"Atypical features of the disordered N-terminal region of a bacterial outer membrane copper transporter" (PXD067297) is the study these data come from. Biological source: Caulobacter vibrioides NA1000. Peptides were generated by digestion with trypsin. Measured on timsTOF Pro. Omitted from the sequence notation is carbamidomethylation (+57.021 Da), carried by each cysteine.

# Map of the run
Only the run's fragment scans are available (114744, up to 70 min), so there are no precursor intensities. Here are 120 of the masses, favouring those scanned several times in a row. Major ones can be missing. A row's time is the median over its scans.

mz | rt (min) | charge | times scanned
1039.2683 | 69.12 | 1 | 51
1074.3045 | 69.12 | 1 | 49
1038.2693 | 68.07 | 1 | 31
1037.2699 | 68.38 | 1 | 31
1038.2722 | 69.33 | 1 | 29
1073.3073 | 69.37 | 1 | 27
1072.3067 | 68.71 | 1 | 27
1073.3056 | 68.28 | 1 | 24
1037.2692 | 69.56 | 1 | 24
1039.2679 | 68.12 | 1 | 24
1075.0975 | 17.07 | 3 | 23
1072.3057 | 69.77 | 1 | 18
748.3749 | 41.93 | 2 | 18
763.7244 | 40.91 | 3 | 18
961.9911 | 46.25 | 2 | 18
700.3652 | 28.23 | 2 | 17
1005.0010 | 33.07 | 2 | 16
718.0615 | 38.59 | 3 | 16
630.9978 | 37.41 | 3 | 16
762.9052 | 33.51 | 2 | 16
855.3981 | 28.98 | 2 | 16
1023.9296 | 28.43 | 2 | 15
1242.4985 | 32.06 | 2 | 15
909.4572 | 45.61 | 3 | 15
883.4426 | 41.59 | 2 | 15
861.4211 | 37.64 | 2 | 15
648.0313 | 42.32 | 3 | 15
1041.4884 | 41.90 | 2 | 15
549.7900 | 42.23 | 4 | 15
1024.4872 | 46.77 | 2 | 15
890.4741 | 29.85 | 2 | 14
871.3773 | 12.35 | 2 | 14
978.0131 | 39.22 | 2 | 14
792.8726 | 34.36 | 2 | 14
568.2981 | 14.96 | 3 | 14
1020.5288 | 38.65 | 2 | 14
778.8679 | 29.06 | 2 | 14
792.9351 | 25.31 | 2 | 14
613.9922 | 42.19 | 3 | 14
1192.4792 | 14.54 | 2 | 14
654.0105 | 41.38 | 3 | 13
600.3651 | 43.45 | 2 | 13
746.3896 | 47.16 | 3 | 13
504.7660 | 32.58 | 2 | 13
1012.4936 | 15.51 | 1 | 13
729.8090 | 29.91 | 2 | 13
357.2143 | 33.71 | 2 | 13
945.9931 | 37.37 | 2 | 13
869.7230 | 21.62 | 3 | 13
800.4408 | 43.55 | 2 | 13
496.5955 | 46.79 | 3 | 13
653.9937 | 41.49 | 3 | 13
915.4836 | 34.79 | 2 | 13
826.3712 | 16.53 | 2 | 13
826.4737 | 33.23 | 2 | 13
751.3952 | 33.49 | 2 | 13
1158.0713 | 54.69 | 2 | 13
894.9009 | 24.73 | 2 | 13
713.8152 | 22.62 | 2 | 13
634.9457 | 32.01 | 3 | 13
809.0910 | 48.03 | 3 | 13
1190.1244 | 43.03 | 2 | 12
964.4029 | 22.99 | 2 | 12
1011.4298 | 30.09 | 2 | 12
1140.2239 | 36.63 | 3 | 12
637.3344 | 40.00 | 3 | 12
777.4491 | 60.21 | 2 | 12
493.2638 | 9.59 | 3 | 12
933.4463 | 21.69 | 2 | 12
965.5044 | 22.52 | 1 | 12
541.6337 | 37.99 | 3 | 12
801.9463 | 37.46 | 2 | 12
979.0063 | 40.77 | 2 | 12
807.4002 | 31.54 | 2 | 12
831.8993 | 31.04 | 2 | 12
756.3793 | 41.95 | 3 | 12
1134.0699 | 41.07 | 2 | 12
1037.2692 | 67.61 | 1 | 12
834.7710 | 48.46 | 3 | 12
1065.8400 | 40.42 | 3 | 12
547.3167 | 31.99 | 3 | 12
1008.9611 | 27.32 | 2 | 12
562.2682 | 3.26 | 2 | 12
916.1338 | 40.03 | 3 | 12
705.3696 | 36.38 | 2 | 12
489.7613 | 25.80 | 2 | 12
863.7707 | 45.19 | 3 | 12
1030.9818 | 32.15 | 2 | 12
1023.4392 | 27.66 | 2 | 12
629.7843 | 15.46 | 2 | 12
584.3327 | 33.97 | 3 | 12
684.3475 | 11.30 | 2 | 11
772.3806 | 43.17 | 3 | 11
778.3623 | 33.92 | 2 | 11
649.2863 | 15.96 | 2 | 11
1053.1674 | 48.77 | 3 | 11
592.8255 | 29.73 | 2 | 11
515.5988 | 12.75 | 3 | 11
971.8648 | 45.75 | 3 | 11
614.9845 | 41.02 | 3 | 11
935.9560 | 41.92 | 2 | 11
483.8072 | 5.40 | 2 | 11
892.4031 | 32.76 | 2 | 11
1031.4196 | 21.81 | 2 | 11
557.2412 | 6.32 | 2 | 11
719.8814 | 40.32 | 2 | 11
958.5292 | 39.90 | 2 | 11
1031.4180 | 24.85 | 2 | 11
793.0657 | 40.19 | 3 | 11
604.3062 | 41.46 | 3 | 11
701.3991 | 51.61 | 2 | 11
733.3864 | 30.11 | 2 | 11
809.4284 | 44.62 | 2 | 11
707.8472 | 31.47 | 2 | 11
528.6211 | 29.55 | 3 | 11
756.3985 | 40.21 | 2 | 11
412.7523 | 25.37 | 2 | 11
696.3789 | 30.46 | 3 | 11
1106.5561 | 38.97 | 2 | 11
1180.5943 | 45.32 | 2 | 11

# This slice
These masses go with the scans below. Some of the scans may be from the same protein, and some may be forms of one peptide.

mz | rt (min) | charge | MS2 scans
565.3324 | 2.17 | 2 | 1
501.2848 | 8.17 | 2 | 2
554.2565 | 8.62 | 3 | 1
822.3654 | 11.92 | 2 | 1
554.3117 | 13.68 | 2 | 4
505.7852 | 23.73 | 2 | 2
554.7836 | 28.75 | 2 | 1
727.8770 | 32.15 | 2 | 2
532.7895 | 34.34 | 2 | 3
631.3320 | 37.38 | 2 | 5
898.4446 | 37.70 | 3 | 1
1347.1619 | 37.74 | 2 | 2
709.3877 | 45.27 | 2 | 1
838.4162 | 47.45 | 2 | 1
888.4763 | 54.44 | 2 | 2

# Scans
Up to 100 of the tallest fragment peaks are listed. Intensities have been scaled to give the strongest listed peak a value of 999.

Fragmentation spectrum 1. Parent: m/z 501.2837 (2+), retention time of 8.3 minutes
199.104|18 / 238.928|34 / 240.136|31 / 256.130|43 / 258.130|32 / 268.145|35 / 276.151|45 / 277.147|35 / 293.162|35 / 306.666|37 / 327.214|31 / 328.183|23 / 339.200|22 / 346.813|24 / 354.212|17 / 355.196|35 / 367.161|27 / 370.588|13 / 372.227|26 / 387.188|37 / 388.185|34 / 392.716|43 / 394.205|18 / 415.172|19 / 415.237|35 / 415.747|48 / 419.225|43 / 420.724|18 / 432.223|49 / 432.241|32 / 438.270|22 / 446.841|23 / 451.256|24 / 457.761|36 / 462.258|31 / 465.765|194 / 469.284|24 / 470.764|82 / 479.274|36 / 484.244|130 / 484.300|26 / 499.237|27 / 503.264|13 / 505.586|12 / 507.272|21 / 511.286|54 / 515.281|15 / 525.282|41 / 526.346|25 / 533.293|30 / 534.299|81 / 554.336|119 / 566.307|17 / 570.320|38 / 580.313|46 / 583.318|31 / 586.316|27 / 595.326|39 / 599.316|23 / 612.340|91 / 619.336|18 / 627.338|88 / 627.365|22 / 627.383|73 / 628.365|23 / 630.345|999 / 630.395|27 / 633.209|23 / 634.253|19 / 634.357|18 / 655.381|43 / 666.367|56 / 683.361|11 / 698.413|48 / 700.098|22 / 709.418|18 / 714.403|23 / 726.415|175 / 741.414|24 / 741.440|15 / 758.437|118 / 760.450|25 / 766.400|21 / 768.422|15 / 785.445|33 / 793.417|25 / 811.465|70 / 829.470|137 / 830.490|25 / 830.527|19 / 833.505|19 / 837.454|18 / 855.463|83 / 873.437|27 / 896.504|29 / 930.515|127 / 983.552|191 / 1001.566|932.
Peak labels: y2 +EK 276.151, y4 +GV 432.241, y5 +T 533.293, y6 +P 630.345, y7 +K 758.437, y8 +A 829.470, y8^2+ 415.237, y9 +T 930.515, y9^2+ 465.765, b4 372.227, b5 +P 469.284, b6 +T 570.320, b7 +G 627.338, b8 +V 726.415, b9 +E 855.463, y5-H2O 515.281, y6-H2O 612.340, y6-H2O^2+ 306.666, y7-NH3 741.414, y8-H2O 811.465, b4-H2O 354.212, b4-NH3 355.196, b9-H2O 837.454, b9-H2O^2+ 419.225, a8 698.413, int(PTG) 256.130, int(TGVE) 387.188
Interpretation: ATAKPTGVEK
Assignment confidence: very strong, 99%

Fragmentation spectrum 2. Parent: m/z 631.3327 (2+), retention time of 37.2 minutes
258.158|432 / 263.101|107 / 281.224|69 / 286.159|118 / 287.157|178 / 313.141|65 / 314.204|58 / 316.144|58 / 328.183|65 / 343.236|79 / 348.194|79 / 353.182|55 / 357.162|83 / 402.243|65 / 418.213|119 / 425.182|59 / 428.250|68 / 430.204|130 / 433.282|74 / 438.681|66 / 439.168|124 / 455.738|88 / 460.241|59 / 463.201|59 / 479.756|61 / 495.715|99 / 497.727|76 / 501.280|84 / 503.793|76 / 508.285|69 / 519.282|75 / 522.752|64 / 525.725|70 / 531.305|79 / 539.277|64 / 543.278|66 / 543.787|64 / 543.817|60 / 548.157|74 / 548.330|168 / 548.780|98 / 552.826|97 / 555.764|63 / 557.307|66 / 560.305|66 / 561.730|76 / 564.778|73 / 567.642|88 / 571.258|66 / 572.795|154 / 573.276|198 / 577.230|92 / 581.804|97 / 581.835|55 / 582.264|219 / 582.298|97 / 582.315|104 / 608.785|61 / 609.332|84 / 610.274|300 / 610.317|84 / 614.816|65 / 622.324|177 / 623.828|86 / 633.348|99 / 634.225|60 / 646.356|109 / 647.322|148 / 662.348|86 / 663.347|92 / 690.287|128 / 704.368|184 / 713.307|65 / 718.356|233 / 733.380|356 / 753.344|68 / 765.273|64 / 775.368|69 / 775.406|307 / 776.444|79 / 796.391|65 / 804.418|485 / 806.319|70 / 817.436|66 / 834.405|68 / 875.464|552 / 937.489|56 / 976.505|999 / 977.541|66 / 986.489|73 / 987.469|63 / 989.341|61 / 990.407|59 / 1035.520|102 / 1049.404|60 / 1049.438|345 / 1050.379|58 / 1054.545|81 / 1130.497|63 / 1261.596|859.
Peak labels: y3 +PVK 343.236, y6 +DFG 662.348, y7 +A 733.380, y8 +A 804.418, y9 +A 875.464, y10 +T 976.505, y11^2+ +W 581.804, b2 +VW 286.159, y10-H2O^2+ 479.756, y11-H2O^2+ 572.795, y11-NH3^2+ 573.276, b6-H2O 582.298, a2 258.158, p-H2O^2+ 622.324
Interpretation: VWTAAADFGPVK
Assignment confidence: very strong, 99%

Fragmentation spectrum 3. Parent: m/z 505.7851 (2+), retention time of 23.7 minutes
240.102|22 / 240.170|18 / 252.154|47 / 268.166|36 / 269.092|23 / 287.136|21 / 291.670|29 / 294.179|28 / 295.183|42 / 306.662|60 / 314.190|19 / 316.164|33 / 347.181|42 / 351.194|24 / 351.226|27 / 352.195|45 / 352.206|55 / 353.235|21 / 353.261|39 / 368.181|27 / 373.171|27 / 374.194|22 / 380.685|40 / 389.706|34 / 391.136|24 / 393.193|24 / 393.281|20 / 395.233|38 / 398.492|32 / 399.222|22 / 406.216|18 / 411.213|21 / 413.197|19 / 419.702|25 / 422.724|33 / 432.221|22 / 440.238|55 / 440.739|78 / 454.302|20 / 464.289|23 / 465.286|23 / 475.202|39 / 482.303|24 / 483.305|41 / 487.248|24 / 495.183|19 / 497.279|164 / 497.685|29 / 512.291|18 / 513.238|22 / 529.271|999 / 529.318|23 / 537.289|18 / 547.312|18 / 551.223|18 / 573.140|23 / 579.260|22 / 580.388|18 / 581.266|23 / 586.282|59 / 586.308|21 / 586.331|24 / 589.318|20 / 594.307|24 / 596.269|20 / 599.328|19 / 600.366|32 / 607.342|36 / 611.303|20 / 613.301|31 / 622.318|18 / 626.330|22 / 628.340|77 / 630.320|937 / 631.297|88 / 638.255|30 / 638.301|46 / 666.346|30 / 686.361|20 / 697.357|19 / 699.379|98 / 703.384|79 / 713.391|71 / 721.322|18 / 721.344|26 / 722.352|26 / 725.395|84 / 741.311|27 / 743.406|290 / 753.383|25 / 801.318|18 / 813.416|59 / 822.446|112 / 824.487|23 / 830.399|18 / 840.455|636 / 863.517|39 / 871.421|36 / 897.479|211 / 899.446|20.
Peak labels: y3 +QER 432.221, y4 +P 529.271, y5 +T 630.320, y6 +L 743.406, y7 +P 840.455, y8 +G 897.479, b3 +LGP 268.166, b5 +LT 482.303, y2-NH3 287.136, y5-NH3 613.301, y5-H2O^2+ 306.662, y6-H2O 725.395, y7-H2O 822.446, y8-H2O^2+ 440.238, b5-H2O 464.289, a3 240.170, a5 454.302, p-NH3^2+ 497.279, int(PLTPQE) 666.346
Interpretation: LGPLTPQER
Assignment confidence: very strong, 99%
Likely interfering peptide: TRSPSVANPNVAFR (3+, m/z 505.94): b6 628.340, b7 699.379, y6 703.384, b8 813.416

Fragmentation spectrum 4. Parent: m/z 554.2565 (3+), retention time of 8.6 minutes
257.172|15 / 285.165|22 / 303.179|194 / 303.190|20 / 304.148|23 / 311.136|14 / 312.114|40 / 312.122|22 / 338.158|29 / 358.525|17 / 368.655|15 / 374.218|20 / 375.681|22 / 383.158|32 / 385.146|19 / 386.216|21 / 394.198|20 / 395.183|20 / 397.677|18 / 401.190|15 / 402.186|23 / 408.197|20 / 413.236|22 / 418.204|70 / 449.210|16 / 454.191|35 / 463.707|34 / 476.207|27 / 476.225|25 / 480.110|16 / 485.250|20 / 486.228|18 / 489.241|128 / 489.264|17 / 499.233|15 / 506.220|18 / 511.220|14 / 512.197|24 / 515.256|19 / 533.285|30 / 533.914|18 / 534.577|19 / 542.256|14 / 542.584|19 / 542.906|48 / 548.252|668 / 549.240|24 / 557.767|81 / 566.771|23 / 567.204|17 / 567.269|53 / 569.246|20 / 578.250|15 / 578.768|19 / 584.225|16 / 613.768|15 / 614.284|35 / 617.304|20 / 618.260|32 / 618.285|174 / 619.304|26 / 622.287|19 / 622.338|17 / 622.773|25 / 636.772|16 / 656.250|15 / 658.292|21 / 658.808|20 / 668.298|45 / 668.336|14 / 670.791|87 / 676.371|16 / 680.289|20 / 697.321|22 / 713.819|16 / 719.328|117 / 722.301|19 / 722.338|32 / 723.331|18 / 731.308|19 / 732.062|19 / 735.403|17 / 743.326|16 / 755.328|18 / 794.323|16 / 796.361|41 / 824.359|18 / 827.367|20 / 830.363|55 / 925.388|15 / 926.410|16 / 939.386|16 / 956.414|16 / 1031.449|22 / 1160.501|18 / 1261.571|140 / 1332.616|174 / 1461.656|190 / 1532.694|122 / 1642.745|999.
Peak labels: y2 +QR 303.179, y3 +D 418.204, y4 +A 489.241, y5 +E 618.285, y6 +T 719.328, y9^2+ +RQE 566.771, y10 +E 1261.571, y11 +A 1332.616, y12 +E 1461.656, y13 +A 1532.694, b11^2+ 622.287, y2-H2O 285.165, y7-H2O 830.363, y9-H2O^2+ 557.767, y10-NH3^2+ 622.773, y11-NH3^2+ 658.292, b3-H2O 311.136, b3-NH3 312.122, b4-NH3 383.158, b5-H2O 511.220, b5-NH3 512.197, b6-NH3 668.298, b7-NH3 796.361, b10-NH3^2+ 578.250, b11-NH3^2+ 613.768, b12-H2O^2+ 670.791, p-H2O^3+ 548.252, int(AERQ) 485.250, int(EAER) 486.228, int(RQET) 515.256
Interpretation: QAEAERQETEADQR
Assignment confidence: very strong, 99%

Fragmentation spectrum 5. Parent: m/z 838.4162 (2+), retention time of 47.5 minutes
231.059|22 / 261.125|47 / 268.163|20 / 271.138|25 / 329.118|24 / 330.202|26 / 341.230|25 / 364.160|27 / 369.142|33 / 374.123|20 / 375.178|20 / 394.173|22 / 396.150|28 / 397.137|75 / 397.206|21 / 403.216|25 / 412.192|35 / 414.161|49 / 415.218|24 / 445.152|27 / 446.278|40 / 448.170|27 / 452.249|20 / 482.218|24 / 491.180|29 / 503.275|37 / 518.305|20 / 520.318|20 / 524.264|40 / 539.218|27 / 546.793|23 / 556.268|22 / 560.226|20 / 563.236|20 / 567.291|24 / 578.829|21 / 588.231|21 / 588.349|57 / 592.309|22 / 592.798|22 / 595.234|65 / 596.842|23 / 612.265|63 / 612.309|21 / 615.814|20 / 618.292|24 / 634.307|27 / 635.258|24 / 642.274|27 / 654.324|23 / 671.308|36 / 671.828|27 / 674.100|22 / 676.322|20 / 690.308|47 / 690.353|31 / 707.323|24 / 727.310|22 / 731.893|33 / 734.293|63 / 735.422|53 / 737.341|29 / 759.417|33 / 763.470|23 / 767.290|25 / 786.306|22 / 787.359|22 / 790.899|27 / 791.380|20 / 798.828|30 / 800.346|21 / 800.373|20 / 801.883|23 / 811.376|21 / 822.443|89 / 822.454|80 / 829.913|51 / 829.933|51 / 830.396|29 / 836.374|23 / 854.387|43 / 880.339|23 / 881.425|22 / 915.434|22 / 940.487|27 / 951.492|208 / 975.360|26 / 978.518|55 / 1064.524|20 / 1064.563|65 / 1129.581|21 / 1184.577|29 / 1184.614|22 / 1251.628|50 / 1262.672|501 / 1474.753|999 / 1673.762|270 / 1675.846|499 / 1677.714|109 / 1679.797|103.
Peak labels: y4 446.278, y6 +AA 588.349, y7 +F 735.422, y8 +S 822.443, y9 +E 951.492, y10 +L 1064.563, y12 +PT 1262.672, y14 +PD 1474.753, b4 414.161, b6 +PT 612.265, b8 +LE 854.387, y3-H2O 341.230, y8-NH3^2+ 403.216, b4-H2O 396.150, b4-NH3 397.137, b6-NH3 595.234, b7-H2O 707.323, b8-H2O 836.374, a3 271.138, p-NH3^2+ 829.913
Interpretation: SNPDPTLESFAASLAR
Assignment confidence: very strong, 99%

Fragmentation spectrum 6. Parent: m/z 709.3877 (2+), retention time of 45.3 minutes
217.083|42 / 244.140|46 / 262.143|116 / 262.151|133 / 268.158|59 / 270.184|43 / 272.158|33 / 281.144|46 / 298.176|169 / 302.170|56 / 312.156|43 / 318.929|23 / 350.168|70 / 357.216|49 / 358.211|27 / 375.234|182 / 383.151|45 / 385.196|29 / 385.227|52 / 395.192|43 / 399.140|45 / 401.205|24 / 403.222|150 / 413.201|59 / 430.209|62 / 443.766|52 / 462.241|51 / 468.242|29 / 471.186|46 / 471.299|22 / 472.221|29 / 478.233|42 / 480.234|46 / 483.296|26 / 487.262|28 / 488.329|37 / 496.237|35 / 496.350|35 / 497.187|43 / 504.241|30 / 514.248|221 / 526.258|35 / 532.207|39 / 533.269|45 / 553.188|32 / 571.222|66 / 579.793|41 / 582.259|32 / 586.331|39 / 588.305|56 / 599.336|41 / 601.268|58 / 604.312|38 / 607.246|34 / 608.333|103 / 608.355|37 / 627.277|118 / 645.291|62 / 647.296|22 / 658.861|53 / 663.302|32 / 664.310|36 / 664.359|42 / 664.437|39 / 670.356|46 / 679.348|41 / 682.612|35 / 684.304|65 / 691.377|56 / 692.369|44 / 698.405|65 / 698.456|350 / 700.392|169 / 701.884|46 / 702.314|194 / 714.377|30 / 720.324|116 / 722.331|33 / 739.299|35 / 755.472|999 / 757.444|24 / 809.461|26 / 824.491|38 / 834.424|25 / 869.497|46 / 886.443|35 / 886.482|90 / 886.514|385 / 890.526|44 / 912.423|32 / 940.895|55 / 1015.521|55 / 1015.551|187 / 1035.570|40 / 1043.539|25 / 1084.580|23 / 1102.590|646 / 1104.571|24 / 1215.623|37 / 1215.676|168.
Peak labels: y2 +SR 262.151, y3 +L 375.234, y6 +PLL 698.456, y7 +G 755.472, y8 +M 886.514, y8^2+ 443.766, y9 +E 1015.551, y10 +S 1102.590, y11 +I 1215.676, y11^2+ 608.333, y12^2+ +T 658.861, b4 403.222, b6 +EM 663.302, b7 +G 720.324, b10 +PLL 1043.539, y2-H2O 244.140, y3-NH3 358.211, y4-NH3 471.299, y8-NH3 869.497, y10-H2O 1084.580, y11-H2O^2+ 599.336, b3-H2O 298.176, b5-H2O 514.248, b6-H2O 645.291, b7-H2O 702.314, p-H2O^2+ 700.392, int(SE) 217.083, int(TIS) 302.170
Interpretation: TTISEMGPLLLSR
Assignment confidence: very strong, 99%

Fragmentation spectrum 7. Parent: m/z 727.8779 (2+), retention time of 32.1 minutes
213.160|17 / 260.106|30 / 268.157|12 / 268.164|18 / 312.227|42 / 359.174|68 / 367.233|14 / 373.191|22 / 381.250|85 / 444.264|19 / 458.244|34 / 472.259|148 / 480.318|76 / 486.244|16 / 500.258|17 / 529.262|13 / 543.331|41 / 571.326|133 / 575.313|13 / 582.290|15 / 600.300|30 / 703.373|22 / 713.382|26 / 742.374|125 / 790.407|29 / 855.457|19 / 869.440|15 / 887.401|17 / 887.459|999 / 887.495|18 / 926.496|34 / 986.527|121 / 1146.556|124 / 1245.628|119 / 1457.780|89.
Peak labels: y7 742.374, y8 +I 855.457, y9 +A 926.496, b6 529.262, b7 +A 600.300, b8 +I 713.382, b7-H2O 582.290
Interpretation: GDLSGVAIPGTPNEK
Assignment confidence: weak, 60%

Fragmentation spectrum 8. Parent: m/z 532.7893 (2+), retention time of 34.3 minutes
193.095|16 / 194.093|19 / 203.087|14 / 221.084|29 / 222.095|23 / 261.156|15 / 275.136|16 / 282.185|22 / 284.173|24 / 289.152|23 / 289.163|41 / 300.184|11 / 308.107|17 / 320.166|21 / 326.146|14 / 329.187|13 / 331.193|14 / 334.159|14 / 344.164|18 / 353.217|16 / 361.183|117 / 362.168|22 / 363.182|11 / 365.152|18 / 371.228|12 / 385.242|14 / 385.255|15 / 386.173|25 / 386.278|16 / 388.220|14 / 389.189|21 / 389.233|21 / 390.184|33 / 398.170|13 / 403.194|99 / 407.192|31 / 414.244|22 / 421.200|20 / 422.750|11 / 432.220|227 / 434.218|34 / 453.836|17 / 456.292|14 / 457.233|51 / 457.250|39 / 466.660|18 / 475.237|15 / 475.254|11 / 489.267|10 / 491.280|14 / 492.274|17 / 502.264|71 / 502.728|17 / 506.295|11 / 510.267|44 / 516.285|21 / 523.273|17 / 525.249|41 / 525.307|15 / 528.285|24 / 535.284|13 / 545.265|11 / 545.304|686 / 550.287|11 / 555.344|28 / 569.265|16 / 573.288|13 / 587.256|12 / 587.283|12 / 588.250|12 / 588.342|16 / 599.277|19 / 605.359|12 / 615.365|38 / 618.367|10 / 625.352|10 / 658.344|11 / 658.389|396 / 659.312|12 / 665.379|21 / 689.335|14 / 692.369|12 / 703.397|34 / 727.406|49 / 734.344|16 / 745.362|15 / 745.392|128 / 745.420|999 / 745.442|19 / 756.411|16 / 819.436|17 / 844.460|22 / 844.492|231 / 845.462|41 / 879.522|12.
Peak labels: y3 +ADR 361.183, y4 +A 432.220, y5 +L 545.304, y6 +L 658.389, y7 +S 745.420, y8 +V 844.492, y8^2+ 422.750, b4 407.192, y7-H2O 727.406, b5-H2O 502.264, a2 193.095, int(SLLA) 385.242
Interpretation: GYVSLLAADR
Assignment confidence: very strong, 99%

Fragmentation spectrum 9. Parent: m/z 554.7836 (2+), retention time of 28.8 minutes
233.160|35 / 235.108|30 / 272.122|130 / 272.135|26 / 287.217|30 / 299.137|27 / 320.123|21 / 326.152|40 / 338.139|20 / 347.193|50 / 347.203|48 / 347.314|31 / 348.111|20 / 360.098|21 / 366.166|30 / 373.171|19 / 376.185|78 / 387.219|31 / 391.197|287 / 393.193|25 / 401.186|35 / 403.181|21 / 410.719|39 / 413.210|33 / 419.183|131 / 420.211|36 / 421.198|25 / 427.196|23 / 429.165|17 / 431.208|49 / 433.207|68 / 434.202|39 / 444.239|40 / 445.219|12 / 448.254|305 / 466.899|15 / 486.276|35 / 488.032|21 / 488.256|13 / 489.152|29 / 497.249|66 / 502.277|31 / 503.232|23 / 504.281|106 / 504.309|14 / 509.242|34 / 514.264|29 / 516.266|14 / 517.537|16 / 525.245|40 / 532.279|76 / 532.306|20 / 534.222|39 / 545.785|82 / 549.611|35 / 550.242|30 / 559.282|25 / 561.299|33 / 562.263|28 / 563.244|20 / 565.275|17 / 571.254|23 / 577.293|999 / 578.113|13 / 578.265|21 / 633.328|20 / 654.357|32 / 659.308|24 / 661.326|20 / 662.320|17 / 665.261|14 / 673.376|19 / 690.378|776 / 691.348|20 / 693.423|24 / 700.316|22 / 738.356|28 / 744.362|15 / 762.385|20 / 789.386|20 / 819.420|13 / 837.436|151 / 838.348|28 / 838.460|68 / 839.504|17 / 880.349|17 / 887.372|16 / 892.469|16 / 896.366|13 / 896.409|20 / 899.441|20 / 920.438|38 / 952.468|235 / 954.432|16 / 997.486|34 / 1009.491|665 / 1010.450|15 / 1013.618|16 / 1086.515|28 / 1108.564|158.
Peak labels: y3 +ATR 347.203, y4 +T 448.254, y5 +E 577.293, y6 +I 690.378, y7 +F 837.436, y8 +D 952.468, y9 +G 1009.491, b3 +VGD 272.122, b5 +FI 532.279, b6 +E 661.326, y5-H2O 559.282, y7-H2O 819.420, y7-NH3^2+ 410.719, b4-H2O 401.186, b5-H2O 514.264, b7-H2O 744.362, a5 504.281, a6 633.328, p-H2O^2+ 545.785, p 1108.564, int(GDF) 320.123, int(DFI) 376.185, int(ETAT) 403.181, int(GDFI) 433.207
Interpretation: VGDFIETATR
Assignment confidence: very strong, 99%

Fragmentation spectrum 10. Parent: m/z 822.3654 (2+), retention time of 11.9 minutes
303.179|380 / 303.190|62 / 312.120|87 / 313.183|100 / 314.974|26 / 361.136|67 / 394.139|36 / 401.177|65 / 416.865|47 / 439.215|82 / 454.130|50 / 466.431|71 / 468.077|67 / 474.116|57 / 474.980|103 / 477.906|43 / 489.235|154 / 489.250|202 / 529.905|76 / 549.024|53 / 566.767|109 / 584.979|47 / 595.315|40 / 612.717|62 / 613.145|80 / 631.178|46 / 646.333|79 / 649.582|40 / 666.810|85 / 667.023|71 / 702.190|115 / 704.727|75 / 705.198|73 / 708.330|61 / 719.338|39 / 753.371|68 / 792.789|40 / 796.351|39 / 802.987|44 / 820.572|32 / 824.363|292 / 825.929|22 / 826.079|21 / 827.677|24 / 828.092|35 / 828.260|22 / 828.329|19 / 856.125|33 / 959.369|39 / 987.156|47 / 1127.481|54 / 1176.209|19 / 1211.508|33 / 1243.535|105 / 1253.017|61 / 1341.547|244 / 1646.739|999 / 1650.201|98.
Relative to scan 4, this peptide measures about 17.03 Da lighter. Recurring here: that scan's y2, y4, y6 and y9^2+.
Peak labels: y2 +QR 303.179, y4 +AD 489.235, y6 +TE 719.338, y9^2+ +RQE 566.767, y11^2+ +AE 666.810, b3 +[-17.0265]-QAE 312.120, b7 796.351, b12 1341.547, y3-NH3 401.177
Interpretation: [-17.0265]-QAEAERQETEADQR
Assignment confidence: strong, 90%

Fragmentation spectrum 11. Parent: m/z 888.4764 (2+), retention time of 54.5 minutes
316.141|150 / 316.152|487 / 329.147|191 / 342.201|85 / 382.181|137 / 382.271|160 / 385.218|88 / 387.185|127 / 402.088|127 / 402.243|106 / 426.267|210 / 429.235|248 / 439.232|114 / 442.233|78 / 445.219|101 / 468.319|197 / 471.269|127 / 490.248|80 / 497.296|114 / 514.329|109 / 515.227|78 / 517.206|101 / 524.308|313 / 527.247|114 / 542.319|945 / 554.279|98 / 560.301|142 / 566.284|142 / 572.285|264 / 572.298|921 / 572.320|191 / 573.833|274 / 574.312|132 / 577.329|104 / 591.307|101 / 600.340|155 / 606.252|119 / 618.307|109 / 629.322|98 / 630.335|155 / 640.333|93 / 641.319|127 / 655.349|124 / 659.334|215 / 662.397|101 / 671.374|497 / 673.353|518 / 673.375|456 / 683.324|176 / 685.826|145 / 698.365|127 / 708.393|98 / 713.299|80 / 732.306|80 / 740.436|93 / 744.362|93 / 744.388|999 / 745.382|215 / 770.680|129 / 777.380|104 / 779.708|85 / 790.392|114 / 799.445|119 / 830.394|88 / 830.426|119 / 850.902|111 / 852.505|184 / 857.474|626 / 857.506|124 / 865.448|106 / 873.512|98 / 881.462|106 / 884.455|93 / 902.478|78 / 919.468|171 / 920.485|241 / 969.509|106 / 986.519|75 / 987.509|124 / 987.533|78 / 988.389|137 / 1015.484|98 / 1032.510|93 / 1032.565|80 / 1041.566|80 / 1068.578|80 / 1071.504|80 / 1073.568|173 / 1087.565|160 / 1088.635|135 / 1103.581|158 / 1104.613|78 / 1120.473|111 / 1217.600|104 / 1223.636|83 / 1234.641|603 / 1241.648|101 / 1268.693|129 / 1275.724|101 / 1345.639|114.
Peak labels: y5 572.298, y6 +T 673.353, y7 +A 744.388, y8 +I 857.474, y9 +E 986.519, y10 +T 1087.565, y11 +F 1234.641, b3 +SLD 316.152, b4 +L 429.235, b5 +L 542.319, b8 +FTE 919.468, b9 +I 1032.565, y6-H2O 655.349, y11-NH3 1217.600, b5-H2O 524.308, b6-H2O 671.374, int(DNV) 329.147, int(LDL) 342.201
Interpretation: SLDLLFTEIATPDNVK
Assignment confidence: very strong, 99%

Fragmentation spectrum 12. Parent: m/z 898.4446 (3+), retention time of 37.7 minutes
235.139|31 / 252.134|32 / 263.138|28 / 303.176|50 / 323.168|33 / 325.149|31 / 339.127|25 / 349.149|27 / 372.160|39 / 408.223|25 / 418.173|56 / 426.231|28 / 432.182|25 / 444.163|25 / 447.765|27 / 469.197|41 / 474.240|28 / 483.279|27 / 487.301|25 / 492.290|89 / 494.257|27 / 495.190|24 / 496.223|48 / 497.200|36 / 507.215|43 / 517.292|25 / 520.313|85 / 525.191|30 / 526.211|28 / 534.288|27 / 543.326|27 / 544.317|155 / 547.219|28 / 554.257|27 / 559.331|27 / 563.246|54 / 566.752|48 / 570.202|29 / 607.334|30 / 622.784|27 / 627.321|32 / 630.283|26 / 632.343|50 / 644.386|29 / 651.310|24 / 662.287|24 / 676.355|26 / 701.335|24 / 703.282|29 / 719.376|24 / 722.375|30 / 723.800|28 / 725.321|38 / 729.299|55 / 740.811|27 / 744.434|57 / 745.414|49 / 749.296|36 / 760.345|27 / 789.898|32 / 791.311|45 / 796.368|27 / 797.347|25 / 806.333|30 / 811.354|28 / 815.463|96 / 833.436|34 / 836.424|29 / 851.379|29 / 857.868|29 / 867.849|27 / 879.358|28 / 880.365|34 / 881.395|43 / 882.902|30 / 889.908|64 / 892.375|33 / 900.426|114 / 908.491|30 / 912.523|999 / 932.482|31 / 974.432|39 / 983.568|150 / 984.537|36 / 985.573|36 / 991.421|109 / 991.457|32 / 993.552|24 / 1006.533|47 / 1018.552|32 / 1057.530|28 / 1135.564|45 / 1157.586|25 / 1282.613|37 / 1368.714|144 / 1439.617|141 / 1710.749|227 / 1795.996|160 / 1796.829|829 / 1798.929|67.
Peak labels: y2 +QR 303.176, y4 +AI 487.301, y5 +G 544.317, y7 +TV 744.434, y8 +A 815.463, y9 +P 912.523, y10 +A 983.568, y10^2+ 492.290, y18^2+ 908.491, b2 +YV 263.138, b5 +ADN 563.246, b7 +AD 749.296, b9 +EI 991.421, b16 1710.749, y9-H2O^2+ 447.765, y10-H2O^2+ 483.279, y18-NH3 1798.929, y21-NH3^2+ 1057.530, int(QYG) 349.149, int(PATVG) 426.231
Interpretation: YVADNADEIGTQYGNVAPATVGAIQR
Assignment confidence: strong, 90%

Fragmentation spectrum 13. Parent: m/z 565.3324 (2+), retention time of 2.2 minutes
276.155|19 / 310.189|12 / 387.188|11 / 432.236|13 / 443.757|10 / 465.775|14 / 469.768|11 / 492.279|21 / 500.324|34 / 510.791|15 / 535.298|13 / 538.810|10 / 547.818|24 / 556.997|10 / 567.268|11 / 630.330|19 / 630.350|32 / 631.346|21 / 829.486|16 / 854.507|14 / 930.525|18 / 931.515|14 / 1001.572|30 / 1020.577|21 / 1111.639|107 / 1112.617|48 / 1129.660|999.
Against scan 1, this peptide measures about 128.10 Da heavier. The peaks in common include that scan's y2, y6, y8, y9 and y9^2+. Moved by the same mass: scan 1's b4 to 500.324 (b5 here), b8 to 854.507 (b9 here).
Peak labels: y2 +EK 276.155, y6 630.350, y8 +AK 829.486, y9 +T 930.525, y9^2+ 465.775, y10 +A 1001.572, b5 500.324, b9 854.507, b10^2+ +E 492.279, p 1129.660
Interpretation: KATAKPTGVEK
Assignment confidence: strong, 90%

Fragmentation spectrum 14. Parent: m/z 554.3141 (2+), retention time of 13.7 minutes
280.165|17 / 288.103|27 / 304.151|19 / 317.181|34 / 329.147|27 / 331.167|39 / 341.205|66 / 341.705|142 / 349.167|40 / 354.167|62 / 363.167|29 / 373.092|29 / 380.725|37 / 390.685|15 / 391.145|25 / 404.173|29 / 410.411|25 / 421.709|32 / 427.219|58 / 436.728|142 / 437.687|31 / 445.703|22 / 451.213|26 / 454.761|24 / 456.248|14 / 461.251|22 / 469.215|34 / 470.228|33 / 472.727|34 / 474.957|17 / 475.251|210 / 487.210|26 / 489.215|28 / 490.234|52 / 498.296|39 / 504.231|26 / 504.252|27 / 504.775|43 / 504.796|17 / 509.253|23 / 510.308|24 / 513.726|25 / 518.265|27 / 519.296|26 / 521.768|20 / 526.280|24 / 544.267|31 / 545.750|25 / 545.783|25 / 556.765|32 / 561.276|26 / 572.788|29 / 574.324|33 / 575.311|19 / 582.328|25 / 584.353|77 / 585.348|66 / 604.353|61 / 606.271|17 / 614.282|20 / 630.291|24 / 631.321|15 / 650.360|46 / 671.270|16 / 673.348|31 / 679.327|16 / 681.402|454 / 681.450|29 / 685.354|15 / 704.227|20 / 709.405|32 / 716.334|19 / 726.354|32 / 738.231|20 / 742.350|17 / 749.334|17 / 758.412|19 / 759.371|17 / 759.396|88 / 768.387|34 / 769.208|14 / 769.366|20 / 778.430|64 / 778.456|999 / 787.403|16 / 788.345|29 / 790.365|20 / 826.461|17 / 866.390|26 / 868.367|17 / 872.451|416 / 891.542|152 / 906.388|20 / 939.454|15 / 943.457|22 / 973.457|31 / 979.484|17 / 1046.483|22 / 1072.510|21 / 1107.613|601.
Peak labels: y5 584.353, y6 +P 681.402, y6^2+ 341.205, y7 +P 778.456, y8 +L 891.542, b4 427.219, y7-H2O^2+ 380.725, p 1107.613
Interpretation: TDLPPPRPSK
Assignment confidence: strong, 90%

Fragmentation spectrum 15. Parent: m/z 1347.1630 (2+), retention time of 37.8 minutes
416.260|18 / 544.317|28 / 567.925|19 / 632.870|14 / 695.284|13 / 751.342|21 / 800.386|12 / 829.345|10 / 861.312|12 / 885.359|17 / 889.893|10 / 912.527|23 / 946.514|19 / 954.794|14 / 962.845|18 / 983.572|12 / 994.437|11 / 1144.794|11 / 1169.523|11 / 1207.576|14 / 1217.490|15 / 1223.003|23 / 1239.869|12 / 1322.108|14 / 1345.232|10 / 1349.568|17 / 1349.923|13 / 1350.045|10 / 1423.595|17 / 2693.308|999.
Same neutral mass as scan 12, at another charge and at about the same time. Recurring here: scan 12's y5, y9 and y10.
Peak labels: y3 +IQR 416.260, y5 +GA 544.317, y9 912.527, y10 +A 983.572, y24-NH3^2+ 1207.576, b8-NH3 861.312, b13-NH3 1423.595, p 2693.308
Interpretation: YVADNADEIGTQYGNVAPATVGAIQR
Assignment confidence: weak, 60%

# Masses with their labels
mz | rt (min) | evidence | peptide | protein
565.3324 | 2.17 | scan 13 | KATAKPTGVEK | mcsS
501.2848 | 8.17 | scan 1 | ATAKPTGVEK | mcsS
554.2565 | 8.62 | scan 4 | QAEAERQETEADQR | HerA helicase-related ATPase (A0A0H3C2P9)
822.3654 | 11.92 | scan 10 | [-17.0265]-QAEAERQETEADQR | HerA helicase-related ATPase (A0A0H3C2P9)
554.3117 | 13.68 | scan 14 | TDLPPPRPSK | mcsS
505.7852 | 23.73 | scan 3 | LGPLTPQER | HerA helicase-related ATPase (A0A0H3C2P9)
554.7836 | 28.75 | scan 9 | VGDFIETATR | mcsS
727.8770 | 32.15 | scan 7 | GDLSGVAIPGTPNEK (uncertain) | HerA helicase-related ATPase (A0A0H3C2P9), if the peptide is right
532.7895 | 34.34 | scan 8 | GYVSLLAADR | HerA helicase-related ATPase (A0A0H3C2P9)
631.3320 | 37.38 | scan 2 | VWTAAADFGPVK | mcsS
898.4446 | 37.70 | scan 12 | YVADNADEIGTQYGNVAPATVGAIQR | HerA helicase-related ATPase (A0A0H3C2P9)
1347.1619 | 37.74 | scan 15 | YVADNADEIGTQYGNVAPATVGAIQR (uncertain) | HerA helicase-related ATPase (A0A0H3C2P9), if the peptide is right
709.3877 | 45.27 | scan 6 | TTISEMGPLLLSR | HerA helicase-related ATPase (A0A0H3C2P9)
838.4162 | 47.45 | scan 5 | SNPDPTLESFAASLAR | mcsS
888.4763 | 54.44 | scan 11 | SLDLLFTEIATPDNVK | mcsS

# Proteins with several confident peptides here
- Scans 1, 2, 5, 9, 11, 13 and 14: 7 peptides of Small-conductance mechanosensitive channel (mcsS, A0A0H3CDV2). These scans cover residues 72-87, 145-154, 160-175, 252-263, 280-289 and 317-327 of its 328 residues.
- Scans 3, 4, 6, 8, 10 and 12: 5 peptides of HerA helicase-related ATPase (CCNA_00088, A0A0H3C2P9). These scans cover residues 113-125, 163-188, 221-230, 390-398 and 434-447 of its 514 residues. Scans 7 and 15 may belong here too.